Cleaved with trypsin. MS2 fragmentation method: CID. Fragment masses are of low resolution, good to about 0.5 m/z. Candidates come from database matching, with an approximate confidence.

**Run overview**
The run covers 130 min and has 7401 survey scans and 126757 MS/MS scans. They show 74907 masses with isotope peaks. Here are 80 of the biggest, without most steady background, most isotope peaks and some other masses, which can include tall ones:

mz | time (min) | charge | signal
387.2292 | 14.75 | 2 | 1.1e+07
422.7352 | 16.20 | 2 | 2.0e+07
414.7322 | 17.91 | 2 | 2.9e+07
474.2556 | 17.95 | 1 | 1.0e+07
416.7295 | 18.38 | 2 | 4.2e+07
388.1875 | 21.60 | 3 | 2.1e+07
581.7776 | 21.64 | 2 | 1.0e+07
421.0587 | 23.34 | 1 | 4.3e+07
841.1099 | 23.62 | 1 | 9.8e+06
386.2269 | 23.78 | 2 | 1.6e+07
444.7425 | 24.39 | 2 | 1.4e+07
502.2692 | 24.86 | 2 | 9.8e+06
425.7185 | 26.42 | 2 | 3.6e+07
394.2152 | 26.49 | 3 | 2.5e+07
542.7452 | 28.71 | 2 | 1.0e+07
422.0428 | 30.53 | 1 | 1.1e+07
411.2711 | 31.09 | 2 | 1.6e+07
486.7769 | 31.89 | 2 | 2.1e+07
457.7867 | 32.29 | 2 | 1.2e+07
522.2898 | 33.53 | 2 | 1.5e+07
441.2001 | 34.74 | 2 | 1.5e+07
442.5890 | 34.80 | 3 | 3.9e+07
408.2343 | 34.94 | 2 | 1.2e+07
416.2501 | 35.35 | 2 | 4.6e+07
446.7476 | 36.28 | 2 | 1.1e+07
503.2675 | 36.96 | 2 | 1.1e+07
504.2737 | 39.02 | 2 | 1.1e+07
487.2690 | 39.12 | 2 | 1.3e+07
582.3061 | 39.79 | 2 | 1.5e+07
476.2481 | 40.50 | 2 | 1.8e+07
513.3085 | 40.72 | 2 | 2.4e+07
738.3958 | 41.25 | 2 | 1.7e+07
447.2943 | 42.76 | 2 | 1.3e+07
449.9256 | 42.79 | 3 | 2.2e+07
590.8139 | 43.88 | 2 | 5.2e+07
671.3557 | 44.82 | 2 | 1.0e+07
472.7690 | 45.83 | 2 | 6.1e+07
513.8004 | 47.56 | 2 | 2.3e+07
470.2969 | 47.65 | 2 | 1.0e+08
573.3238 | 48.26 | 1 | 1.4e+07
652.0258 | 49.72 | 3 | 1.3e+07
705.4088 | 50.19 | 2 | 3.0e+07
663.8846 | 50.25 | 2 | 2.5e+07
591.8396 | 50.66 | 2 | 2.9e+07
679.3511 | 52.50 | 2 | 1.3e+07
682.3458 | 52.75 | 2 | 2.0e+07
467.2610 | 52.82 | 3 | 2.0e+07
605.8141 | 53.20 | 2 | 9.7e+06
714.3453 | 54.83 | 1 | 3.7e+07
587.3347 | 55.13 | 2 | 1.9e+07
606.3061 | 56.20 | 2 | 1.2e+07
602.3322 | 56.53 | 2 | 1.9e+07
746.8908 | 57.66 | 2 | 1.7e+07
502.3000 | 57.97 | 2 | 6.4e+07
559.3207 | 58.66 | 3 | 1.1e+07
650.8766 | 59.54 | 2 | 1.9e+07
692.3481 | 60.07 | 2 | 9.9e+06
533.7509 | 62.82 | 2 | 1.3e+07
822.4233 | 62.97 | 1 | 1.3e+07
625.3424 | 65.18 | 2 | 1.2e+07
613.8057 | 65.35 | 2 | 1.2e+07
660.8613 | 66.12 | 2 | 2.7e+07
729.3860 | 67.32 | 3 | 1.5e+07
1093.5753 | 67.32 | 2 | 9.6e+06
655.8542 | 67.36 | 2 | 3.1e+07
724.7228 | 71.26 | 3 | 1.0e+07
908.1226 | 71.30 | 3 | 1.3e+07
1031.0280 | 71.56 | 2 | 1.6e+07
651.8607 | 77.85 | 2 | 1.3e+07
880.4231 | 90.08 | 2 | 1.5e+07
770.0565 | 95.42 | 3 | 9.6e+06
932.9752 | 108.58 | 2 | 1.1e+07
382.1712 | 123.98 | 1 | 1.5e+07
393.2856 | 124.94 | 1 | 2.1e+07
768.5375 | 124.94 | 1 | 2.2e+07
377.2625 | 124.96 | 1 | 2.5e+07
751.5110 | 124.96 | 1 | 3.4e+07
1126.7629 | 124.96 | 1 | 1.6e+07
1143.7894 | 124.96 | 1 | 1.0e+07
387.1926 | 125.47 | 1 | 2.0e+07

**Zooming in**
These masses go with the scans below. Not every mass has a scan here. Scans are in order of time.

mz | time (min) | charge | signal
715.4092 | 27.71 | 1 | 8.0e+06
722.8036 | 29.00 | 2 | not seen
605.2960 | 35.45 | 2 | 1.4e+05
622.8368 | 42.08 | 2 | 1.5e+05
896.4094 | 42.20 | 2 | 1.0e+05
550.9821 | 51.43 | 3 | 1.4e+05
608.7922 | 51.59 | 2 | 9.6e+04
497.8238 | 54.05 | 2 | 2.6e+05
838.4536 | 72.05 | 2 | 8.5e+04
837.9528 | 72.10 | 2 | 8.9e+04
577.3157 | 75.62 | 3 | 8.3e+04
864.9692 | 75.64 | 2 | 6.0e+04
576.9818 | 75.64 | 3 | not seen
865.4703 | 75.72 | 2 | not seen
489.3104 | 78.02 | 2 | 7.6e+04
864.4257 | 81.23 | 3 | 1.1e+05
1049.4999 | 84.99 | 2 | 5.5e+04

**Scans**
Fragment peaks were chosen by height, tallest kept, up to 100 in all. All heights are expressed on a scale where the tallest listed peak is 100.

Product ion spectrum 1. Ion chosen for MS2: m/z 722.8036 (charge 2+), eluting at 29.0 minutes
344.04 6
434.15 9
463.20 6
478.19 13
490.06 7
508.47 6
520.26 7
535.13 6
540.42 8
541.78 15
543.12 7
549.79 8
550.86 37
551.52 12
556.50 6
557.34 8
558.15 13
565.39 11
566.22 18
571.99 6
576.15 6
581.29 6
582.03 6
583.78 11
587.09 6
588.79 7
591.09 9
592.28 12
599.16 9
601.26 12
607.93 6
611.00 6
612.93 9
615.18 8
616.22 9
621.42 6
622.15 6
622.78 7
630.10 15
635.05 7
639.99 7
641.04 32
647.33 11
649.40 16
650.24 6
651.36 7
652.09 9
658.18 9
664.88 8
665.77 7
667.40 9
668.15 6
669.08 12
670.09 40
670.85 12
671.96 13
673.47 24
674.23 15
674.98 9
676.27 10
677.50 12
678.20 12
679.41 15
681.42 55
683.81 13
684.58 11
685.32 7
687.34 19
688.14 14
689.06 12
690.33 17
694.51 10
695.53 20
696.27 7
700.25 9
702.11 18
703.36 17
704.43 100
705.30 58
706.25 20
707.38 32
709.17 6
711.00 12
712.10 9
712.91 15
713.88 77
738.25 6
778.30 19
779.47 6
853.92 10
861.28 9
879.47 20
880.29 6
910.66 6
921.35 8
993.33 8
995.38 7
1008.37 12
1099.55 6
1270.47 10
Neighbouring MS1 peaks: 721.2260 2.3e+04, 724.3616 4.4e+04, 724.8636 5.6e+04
Fragment ions: 434.15 y3 | 535.13 y4 | 592.28 y5 | 707.38 y6 | 778.30 y7 | 879.47 y8 | 1008.37 y9 | 694.51 y12++ | 566.22 b5 | 667.40 b6 | 738.25 b7 | 1270.47 b12 | 690.33 y6-NH3 | 993.33 b10-H2O | 713.88 precursor-H2O++ | 779.47 y7 13C | 880.29 y8 13C
Assignment: GTDYETADGTC(cam)VR - 0.99

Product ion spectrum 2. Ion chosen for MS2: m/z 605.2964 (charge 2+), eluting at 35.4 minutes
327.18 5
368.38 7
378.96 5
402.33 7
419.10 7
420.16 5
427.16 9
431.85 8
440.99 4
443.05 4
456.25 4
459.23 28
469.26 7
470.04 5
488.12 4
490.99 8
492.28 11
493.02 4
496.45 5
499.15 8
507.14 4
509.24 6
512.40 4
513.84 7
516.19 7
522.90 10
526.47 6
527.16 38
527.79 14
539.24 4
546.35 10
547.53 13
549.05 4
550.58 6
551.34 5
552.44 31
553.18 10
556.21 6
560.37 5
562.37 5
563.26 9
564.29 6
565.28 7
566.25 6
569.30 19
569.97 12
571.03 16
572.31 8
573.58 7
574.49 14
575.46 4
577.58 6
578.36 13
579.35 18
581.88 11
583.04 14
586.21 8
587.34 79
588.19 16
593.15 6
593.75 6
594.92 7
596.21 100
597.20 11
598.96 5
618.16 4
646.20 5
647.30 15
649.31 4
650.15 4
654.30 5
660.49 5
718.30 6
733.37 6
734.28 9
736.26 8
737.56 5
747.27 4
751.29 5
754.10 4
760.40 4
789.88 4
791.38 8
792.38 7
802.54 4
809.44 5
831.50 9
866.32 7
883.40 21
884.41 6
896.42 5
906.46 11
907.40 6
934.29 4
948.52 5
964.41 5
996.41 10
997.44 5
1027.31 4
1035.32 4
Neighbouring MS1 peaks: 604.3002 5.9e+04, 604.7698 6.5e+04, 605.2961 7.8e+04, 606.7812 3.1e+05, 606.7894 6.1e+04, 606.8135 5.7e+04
Fragment ions: 402.33 y4 | 459.23 y5 | 546.35 y6 | 647.30 y7 | 734.28 y8 | 791.38 y9 | 906.46 y10 | 527.16 y11++ | 419.10 b4 | 563.26 b6 | 751.29 b8 | 964.41 b11 | 733.37 b8-H2O | 596.21 precursor-H2O++ | 907.40 y10 13C
Assignment: GVFDGSTSGGVAR - 0.99

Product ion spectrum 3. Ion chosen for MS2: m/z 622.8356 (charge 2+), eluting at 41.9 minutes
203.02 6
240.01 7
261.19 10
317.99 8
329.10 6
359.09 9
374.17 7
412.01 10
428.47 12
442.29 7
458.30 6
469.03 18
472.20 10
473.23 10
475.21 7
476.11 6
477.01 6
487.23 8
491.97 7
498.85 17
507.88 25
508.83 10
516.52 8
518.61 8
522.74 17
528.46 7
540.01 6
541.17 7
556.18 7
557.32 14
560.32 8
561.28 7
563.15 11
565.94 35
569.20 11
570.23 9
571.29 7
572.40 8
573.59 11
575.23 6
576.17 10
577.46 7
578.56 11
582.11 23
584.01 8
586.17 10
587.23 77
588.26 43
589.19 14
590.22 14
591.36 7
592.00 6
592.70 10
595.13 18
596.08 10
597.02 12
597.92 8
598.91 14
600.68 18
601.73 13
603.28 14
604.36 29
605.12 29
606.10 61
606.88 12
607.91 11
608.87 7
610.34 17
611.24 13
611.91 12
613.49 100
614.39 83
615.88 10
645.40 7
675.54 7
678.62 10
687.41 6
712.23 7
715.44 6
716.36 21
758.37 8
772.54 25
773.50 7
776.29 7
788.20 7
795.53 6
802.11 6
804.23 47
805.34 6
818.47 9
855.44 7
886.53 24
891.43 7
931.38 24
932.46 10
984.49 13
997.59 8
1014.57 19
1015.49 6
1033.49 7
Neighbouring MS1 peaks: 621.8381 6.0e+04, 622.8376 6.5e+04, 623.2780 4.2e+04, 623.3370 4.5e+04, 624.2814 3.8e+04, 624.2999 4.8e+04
Fragment ions: 261.19 y2 | 374.17 y3 | 487.23 y4 | 715.44 y6 | 772.54 y7 | 886.53 y8 | 1014.57 y9 | 507.88 y9++ | 557.32 y10++ | 359.09 b3 | 645.40 b6 | 758.37 b7 | 984.49 b9 | 997.59 y9-NH3 | 613.49 precursor-H2O++ | 773.50 y7 13C | 1015.49 y9 13C
Assignment: MVQNGDILLNK - 0.99

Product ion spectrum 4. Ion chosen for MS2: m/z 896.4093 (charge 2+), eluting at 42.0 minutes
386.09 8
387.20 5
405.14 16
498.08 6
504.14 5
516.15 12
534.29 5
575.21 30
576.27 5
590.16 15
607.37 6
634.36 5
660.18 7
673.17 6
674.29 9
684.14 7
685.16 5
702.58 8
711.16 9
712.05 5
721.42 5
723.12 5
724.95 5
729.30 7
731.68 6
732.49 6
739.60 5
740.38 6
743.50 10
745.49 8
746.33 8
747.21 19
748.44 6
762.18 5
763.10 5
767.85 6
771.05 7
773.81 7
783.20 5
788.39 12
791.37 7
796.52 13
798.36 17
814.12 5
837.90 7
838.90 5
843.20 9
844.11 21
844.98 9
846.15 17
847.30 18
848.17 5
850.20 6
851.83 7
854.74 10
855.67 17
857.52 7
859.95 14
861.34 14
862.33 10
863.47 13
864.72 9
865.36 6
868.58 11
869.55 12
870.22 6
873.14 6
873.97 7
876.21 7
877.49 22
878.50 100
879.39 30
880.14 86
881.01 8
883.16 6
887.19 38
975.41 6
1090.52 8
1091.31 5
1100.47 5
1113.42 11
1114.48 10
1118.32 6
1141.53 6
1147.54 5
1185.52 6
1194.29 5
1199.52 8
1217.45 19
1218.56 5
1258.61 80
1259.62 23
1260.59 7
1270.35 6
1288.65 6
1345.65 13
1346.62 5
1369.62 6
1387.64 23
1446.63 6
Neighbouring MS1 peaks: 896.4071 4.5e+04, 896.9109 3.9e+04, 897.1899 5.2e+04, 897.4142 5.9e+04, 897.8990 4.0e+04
Fragment ions: 405.14 y3 | 504.14 y4 | 575.21 y5 | 674.29 y6 | 745.49 y7 | 975.41 y9 | 1090.52 y10 | 1258.61 y12 | 1345.65 y13 | 1446.63 y14 | 788.39 y15++ | 534.29 b5 | 1118.32 b11 | 1217.45 b12 | 1288.65 b13 | 1387.64 b14 | 516.15 b5-H2O | 684.14 b7-H2O | 1100.47 b11-H2O | 1199.52 b12-H2O | 1369.62 b14-H2O | 887.19 precursor-H2O++ | 576.27 y5 13C | 1218.56 b12 13C | 1259.62 y12 13C | 1346.62 y13 13C
Assignment: DTETSPADETAVAVEEK - 0.99

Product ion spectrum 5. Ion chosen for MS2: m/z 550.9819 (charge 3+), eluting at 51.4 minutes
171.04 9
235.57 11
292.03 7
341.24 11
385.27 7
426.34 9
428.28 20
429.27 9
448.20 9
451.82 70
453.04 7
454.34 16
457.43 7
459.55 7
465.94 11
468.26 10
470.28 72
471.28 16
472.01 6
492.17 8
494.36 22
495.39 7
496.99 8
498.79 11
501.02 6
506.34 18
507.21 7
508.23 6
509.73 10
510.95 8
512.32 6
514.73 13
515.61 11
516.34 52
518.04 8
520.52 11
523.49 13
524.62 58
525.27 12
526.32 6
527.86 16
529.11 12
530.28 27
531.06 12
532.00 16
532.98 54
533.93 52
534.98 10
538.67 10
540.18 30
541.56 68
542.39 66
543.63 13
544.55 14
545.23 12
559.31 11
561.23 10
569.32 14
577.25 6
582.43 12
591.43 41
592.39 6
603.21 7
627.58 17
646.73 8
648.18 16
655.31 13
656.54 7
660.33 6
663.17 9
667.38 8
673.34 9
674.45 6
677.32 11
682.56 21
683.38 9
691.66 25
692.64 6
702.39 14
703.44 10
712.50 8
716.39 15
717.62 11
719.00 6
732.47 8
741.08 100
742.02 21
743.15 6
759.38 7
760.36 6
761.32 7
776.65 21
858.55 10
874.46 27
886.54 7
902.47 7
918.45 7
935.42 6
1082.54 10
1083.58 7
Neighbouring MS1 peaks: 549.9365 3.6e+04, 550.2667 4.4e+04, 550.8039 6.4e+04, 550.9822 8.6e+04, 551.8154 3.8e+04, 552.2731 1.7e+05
Fragment ions: 470.28 y4 | 569.32 y5 | 716.39 y6 | 886.54 y8 | 627.58 y11++ | 691.66 y12++ | 741.08 y13++ | 776.65 y14++ | 171.04 b2 | 935.42 b9 | 468.26 b9++ | 1082.54 b10 | 541.56 b10++ | 591.43 b11++ | 532.98 b10-H2O++ | 545.23 precursor-H2O+++ | 471.28 y4 13C | 1083.58 b10 13C
Assignment: VAVQTEHGLFVPVVR - 0.99

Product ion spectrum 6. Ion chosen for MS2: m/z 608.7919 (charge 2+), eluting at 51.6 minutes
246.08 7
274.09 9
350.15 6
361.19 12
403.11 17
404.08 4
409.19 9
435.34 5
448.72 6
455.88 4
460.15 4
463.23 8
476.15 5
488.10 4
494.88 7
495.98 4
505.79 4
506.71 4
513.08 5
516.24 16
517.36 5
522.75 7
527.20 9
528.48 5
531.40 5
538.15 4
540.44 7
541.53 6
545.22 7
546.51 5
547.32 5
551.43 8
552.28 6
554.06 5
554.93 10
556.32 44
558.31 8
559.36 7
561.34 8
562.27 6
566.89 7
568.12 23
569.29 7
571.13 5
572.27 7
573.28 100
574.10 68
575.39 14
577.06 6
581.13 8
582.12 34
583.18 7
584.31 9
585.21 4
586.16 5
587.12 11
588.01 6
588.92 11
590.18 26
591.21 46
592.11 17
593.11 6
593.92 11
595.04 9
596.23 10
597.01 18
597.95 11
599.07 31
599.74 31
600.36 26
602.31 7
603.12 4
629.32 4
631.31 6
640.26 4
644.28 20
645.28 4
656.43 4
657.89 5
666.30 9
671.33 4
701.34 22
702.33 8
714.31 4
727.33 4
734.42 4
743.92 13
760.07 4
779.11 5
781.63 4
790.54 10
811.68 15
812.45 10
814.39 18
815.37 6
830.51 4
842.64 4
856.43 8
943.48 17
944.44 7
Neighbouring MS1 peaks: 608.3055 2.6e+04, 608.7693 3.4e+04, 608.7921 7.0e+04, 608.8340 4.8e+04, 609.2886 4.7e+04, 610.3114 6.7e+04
Fragment ions: 361.19 y2 | 476.15 y3 | 573.28 y4 | 701.34 y5 | 814.39 y6 | 943.48 y7 | 274.09 b2 | 403.11 b3 | 516.24 b4 | 644.28 b5 | 856.43 b7 | 246.08 a2 | 599.74 precursor-H2O++ | 404.08 b3 13C | 517.36 b4 13C | 645.28 b5 13C | 702.33 y5 13C | 815.37 y6 13C | 944.44 y7 13C
Assignment: C(cam)LEIQPDWR - 0.99

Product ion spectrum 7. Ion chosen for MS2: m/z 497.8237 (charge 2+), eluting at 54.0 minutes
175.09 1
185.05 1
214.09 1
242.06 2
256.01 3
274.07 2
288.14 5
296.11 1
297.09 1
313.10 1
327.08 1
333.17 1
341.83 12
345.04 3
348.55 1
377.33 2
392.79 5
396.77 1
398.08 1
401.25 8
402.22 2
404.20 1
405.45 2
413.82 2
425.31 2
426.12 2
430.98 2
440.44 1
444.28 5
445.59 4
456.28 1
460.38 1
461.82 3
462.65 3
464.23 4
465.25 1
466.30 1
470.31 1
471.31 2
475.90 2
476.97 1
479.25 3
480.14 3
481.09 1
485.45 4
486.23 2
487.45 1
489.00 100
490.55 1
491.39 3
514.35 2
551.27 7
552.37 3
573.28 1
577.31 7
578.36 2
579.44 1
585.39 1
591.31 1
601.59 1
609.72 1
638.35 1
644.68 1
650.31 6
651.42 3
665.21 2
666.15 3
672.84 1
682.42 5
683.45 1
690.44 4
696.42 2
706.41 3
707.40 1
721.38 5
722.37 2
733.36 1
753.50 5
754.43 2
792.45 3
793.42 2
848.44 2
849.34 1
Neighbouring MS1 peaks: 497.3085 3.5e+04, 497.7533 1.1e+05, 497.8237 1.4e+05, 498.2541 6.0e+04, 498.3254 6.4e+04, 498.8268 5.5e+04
Fragment ions: 288.14 y2 | 401.25 y3 | 682.42 y6 | 341.83 y6++ | 753.50 y7 | 464.23 b5-NH3 | 577.31 b6-NH3 | 690.44 b7-NH3 | 489.00 precursor-H2O++ | 402.22 y3 13C | 465.25 b5-NH3 13C | 578.36 b6-NH3 13C | 683.45 y6 13C | 754.43 y7 13C
Assignment: QIAPALLLR - 0.99

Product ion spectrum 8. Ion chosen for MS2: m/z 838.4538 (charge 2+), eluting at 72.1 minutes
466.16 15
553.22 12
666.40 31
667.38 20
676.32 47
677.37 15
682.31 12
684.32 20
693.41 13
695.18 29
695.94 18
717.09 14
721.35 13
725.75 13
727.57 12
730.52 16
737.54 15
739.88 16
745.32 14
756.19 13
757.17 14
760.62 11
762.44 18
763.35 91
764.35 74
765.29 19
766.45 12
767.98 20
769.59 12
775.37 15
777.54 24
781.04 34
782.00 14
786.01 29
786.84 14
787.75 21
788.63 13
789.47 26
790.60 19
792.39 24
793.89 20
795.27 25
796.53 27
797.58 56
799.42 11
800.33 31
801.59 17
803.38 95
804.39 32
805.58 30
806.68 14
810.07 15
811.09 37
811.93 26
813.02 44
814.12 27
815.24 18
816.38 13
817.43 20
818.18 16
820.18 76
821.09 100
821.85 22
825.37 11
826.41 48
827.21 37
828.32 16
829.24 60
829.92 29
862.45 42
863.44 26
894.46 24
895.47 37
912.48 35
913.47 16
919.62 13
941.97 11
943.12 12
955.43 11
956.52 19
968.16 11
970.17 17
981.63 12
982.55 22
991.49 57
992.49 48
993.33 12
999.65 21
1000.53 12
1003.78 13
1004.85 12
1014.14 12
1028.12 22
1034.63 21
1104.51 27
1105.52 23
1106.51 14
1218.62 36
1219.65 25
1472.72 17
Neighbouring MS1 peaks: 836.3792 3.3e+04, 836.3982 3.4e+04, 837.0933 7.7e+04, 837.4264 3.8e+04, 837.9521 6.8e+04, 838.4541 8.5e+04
Fragment ions: 466.16 y4 | 676.32 y6 | 763.35 y7 | 862.45 y8 | 991.49 y9 | 1104.51 y10 | 1218.62 y11 | 717.09 y13++ | 684.32 b6 | 912.48 b8 | 745.32 y7-H2O | 894.46 b8-H2O | 895.47 b8-NH3 | 666.40 b6-H2O or y12++ | 829.24 precursor-H2O++ | 677.37 y6 13C | 863.44 y8 13C | 913.47 b8 13C | 1105.52 y10 13C | 1219.65 y11 13C
Assignment: ELTLNLEVSPISMTK isolated at M+1 - 0.99

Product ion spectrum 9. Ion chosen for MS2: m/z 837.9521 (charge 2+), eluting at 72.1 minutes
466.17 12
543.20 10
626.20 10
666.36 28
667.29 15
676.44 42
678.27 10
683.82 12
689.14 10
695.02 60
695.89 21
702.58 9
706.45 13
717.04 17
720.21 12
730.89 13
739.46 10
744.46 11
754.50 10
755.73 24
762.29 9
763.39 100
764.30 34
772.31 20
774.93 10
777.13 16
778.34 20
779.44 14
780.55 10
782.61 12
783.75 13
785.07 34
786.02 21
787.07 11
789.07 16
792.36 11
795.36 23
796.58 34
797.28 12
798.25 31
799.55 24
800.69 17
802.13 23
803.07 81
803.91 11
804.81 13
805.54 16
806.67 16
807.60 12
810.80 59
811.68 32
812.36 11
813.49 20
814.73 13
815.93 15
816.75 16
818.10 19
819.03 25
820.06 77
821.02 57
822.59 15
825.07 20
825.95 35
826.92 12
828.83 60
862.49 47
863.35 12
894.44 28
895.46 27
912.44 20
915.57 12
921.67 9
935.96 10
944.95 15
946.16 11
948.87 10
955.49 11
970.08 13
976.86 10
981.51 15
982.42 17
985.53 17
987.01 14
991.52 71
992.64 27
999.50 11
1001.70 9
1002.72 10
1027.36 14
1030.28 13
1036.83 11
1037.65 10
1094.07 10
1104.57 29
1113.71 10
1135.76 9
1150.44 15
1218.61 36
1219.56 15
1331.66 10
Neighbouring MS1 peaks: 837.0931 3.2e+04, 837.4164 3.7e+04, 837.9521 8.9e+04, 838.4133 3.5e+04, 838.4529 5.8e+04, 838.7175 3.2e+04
Fragment ions: 466.17 y4 | 676.44 y6 | 763.39 y7 | 862.49 y8 | 991.52 y9 | 1104.57 y10 | 1218.61 y11 | 1331.66 y12 | 717.04 y13++ | 813.49 b7 | 912.44 b8 | 999.50 b9 | 981.51 b9-H2O | 666.36 b6-H2O or y12++ | 828.83 precursor-H2O++ | 764.30 y7 13C | 863.35 y8 13C | 992.64 y9 13C | 1219.56 y11 13C
Assignment: ELTLNLEVSPISMTK - 0.99

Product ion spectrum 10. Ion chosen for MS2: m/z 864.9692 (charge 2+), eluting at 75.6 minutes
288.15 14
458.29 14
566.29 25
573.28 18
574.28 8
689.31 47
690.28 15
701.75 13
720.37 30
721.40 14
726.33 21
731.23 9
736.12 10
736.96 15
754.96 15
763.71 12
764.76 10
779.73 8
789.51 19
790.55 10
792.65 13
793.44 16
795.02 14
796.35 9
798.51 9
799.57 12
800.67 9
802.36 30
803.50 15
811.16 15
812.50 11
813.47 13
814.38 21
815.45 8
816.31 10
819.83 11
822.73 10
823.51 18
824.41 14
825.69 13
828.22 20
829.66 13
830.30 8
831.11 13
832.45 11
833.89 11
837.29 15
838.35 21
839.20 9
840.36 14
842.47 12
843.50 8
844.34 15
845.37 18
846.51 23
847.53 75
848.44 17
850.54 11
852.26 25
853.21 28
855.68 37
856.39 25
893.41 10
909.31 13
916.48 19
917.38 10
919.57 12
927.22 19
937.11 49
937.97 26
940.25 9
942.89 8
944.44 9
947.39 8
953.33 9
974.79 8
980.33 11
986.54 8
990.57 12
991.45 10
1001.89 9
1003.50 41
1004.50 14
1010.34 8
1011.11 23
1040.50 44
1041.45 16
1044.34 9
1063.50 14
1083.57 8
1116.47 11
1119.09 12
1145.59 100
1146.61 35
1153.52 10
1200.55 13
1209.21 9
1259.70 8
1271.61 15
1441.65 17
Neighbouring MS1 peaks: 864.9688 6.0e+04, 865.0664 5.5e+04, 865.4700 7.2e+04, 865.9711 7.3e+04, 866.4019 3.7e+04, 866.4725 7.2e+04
Fragment ions: 288.15 y2 | 458.29 y4 | 689.31 y6 | 802.36 y7 | 916.48 y8 | 1003.50 y9 | 1116.47 y10 | 726.33 b7 | 813.47 b8 | 1040.50 b10 | 1200.55 b11 | 1271.61 b12 | 1441.65 b14 | 986.54 y9-NH3 | 855.68 precursor-H2O++ | 690.28 y6 13C | 803.50 y7 13C | 917.38 y8 13C | 1004.50 y9 13C | 1041.45 b10 13C
Assignment: ALVEAELSNIC(cam)AGILR - 0.99

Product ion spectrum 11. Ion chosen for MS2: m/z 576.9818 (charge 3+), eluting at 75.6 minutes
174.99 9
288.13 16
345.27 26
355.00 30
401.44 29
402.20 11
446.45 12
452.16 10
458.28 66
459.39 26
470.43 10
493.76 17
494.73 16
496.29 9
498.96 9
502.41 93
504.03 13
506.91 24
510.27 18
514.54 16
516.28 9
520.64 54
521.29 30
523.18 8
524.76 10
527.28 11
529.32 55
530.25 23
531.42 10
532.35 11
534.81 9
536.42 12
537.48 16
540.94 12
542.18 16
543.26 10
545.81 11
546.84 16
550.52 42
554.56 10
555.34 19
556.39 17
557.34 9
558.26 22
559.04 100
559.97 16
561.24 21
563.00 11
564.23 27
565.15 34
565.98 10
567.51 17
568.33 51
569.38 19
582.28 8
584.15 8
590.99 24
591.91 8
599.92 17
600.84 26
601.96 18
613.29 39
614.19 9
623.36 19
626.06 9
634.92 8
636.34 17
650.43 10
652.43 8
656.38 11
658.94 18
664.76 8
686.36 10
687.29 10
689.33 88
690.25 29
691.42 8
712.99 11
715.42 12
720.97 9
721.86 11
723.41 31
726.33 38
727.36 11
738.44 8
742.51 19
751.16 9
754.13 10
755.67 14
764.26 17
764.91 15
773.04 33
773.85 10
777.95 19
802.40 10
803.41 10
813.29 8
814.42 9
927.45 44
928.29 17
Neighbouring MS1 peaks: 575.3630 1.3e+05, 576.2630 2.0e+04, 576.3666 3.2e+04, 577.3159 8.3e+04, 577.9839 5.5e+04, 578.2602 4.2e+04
The same neutral mass as scan 10, in a different charge state and at about the same time. The peaks in common include that scan's b7, b8, y2, y4, y6 and y7.
Fragment ions: 288.13 y2 | 458.28 y4 | 529.32 y5 | 689.33 y6 | 802.40 y7 | 502.41 y9++ | 559.04 y10++ | 623.36 y11++ | 658.94 y12++ | 723.41 y13++ | 773.04 y14++ | 613.29 b6 | 726.33 b7 | 813.29 b8 | 927.45 b9 | 520.64 b10++ | 600.84 b11++ | 636.34 b12++ | 664.76 b13++ | 777.95 b15++ | 459.39 y4 13C | 530.25 y5 13C | 614.19 b6 13C | 690.25 y6 13C | 727.36 b7 13C | 928.29 b9 13C
Assignment: ALVEAELSNIC(cam)AGILR - 0.99

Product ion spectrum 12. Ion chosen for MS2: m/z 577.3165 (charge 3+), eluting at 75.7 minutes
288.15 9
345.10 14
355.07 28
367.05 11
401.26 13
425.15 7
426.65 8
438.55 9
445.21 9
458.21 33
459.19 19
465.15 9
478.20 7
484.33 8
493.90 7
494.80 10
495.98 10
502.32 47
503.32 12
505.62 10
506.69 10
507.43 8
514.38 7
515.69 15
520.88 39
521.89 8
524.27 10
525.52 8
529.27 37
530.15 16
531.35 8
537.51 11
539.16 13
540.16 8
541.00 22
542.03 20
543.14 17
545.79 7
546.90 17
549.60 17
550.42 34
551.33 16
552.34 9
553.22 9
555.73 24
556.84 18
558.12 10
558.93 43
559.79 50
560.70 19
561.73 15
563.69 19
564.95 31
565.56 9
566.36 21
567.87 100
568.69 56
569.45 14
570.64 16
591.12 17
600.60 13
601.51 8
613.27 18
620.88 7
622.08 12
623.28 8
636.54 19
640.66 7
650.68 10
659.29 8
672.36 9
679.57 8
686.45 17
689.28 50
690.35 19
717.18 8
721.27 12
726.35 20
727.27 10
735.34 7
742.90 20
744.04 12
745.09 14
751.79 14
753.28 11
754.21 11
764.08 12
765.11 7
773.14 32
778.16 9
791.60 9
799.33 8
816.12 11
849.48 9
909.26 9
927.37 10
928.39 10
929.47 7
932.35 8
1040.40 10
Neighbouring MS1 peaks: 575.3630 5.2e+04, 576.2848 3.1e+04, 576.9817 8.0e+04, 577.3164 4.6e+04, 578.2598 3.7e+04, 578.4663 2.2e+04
Fragment ions: 288.15 y2 | 401.26 y3 | 458.21 y4 | 529.27 y5 | 689.28 y6 | 502.32 y9++ | 558.93 y10++ | 659.29 y12++ | 773.14 y14++ | 613.27 b6 | 726.35 b7 | 927.37 b9 | 1040.40 b10 | 520.88 b10++ | 636.54 b12++ | 721.27 b14++ | 530.15 y5 13C | 690.35 y6 13C | 727.27 b7 13C
Assignment: ALVEAELSNIC(cam)AGILR isolated at M+1 - 0.99

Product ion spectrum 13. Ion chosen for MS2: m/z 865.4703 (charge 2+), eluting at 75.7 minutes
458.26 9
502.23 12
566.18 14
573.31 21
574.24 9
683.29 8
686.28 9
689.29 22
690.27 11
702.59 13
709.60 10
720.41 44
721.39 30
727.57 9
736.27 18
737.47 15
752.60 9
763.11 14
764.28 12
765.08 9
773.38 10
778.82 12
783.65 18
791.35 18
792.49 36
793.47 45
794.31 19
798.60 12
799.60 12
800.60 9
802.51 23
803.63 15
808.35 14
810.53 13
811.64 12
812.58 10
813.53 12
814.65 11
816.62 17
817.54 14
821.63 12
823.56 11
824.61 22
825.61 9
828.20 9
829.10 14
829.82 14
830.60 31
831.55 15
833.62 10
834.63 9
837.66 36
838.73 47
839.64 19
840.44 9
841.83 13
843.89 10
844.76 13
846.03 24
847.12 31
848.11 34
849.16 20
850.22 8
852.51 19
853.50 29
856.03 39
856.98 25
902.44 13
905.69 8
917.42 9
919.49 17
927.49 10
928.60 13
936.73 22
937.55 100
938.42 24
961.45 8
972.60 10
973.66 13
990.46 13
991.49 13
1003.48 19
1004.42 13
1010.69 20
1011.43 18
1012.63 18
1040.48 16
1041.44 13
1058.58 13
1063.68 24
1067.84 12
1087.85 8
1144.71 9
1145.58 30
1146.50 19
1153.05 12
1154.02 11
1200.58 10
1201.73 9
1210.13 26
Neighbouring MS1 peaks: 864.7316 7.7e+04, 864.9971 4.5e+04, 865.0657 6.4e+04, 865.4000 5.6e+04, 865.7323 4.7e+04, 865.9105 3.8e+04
Fragment ions: 458.26 y4 | 689.29 y6 | 802.51 y7 | 1003.48 y9 | 813.53 b8 | 927.49 b9 | 1040.48 b10 | 1200.58 b11 | 856.03 precursor-H2O++ | 690.27 y6 13C | 803.63 y7 13C | 1004.42 y9 13C | 1201.73 b11 13C
Assignment: ALVEAELSNIC(cam)AGILR isolated at M+1 - 0.45

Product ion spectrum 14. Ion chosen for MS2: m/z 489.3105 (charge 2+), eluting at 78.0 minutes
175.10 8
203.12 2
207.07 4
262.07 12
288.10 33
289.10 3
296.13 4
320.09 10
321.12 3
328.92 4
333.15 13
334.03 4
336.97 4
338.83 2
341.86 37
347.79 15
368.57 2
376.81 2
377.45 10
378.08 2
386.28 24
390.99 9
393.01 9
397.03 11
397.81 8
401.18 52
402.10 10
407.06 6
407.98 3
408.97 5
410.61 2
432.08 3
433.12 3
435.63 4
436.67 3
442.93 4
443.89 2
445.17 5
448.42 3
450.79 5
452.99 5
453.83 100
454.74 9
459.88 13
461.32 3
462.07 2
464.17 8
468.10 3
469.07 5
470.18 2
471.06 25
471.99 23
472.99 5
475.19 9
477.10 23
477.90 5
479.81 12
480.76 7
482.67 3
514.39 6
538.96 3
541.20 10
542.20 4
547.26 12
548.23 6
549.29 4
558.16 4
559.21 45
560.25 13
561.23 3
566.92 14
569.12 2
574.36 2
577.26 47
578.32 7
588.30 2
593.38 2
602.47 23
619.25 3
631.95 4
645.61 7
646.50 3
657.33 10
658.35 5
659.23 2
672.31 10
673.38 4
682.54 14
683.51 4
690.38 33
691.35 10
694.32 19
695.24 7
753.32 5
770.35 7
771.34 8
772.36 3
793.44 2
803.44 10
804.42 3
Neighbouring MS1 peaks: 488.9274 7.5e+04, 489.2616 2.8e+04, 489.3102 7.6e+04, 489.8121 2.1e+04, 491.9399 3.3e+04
Relative to scan 7, this peptide measures about 17.03 Da lighter. Shared peaks include that scan's y2, y3, y6 and y6++.
Fragment ions: 175.10 y1 | 288.10 y2 | 401.18 y3 | 514.39 y4 | 682.54 y6 | 341.86 y6++ | 377.45 y7++ | 296.13 b3 | 393.01 b4 | 464.17 b5 | 577.26 b6 | 690.38 b7 | 803.44 b8 | 207.07 b2-H2O | 559.21 b6-H2O | 672.31 b7-H2O | 402.10 y3 13C | 578.32 b6 13C | 683.51 y6 13C | 691.35 b7 13C | 804.42 b8 13C
Assignment: (pyro)-QIAPALLLR - 0.99

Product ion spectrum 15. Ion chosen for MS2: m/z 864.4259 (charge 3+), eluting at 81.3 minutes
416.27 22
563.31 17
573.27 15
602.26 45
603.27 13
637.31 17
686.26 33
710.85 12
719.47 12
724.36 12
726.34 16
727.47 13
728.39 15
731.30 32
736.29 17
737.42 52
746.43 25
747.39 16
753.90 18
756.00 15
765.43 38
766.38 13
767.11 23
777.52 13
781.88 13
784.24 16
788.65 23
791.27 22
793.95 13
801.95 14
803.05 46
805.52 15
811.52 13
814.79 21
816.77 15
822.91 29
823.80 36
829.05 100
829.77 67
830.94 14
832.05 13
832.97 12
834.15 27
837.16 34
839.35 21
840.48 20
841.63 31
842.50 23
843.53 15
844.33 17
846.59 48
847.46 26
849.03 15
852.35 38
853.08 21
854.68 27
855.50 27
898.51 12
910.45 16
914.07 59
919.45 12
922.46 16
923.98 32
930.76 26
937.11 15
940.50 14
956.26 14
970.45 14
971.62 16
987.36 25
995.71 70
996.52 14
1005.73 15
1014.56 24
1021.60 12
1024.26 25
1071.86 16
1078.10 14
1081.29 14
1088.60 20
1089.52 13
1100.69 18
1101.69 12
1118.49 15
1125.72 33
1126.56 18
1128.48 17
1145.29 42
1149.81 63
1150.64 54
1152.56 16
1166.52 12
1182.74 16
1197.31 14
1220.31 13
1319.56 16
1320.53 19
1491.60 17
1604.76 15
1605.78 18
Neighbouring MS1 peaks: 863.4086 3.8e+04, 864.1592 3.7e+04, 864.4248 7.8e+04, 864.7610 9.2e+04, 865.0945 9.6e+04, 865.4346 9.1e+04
Fragment ions: 416.27 y3 | 731.30 y6 | 987.36 y8 | 1100.69 y9 | 637.31 y11++ | 686.26 y12++ | 841.63 y15++ | 914.07 y17++ | 1118.49 y20++ | 765.43 b6 | 852.35 b7 | 1319.56 b12 | 710.85 b13++ | 1491.60 b14 | 746.43 b14++ | 1604.76 b15 | 803.05 b15++ | 1024.26 b19++ | 1088.60 b20++ | 1145.29 b21++ | 970.45 y8-NH3 | 737.42 b14-H2O++ | 602.26 y5 or b5 | 995.71 y18++ or b18++ | 766.38 b6 13C | 1101.69 y9 13C | 1605.78 b15 13C
Assignment: ELIDMYSGPDVVTAIQQEGELQR - 0.99

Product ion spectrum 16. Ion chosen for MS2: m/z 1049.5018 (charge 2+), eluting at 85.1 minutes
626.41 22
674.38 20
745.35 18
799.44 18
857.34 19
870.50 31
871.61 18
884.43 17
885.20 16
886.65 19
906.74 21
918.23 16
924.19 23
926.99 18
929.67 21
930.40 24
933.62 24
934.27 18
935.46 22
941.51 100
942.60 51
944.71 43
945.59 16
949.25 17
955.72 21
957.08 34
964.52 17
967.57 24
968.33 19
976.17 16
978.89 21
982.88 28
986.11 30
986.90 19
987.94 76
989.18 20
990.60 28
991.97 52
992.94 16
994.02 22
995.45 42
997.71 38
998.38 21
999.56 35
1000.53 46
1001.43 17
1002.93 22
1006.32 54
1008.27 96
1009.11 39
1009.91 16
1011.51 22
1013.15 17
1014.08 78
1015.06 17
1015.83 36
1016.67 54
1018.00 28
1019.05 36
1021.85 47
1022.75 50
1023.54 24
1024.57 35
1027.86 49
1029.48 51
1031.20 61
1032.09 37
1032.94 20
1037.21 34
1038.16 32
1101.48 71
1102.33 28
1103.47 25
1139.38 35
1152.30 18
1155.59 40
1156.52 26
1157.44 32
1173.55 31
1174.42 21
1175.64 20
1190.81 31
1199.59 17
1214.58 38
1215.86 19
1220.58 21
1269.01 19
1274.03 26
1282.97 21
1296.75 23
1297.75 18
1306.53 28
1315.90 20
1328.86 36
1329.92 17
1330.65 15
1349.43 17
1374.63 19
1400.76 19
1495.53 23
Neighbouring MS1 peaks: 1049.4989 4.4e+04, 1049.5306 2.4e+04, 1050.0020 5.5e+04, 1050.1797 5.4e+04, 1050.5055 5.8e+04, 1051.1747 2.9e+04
Fragment ions: 674.38 y6 | 745.35 y7 | 941.51 y9 | 1214.58 y11 | 1328.86 y12 | 884.43 b7 | 1157.44 b9 | 1495.53 b13 | 942.60 y9 13C | 1329.92 y12 13C
Assignment: VFTDC(cam)FNC(cam)LPVAALIDDK - 0.90

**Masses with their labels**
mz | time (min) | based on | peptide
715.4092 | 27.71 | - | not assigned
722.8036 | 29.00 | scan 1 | GTDYETADGTC(cam)VR
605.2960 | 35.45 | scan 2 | GVFDGSTSGGVAR
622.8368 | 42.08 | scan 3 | MVQNGDILLNK
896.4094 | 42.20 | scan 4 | DTETSPADETAVAVEEK
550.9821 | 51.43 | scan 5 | VAVQTEHGLFVPVVR
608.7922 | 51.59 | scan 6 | C(cam)LEIQPDWR
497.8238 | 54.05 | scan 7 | QIAPALLLR
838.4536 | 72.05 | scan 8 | ELTLNLEVSPISMTK isolated at M+1
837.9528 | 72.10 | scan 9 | ELTLNLEVSPISMTK
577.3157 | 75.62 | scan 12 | ALVEAELSNIC(cam)AGILR isolated at M+1
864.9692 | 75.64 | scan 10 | ALVEAELSNIC(cam)AGILR
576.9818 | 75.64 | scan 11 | ALVEAELSNIC(cam)AGILR
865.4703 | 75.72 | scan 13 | ALVEAELSNIC(cam)AGILR isolated at M+1 (only a guess)
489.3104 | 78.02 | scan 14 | (pyro)-QIAPALLLR
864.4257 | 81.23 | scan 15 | ELIDMYSGPDVVTAIQQEGELQR
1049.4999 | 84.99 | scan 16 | VFTDC(cam)FNC(cam)LPVAALIDDK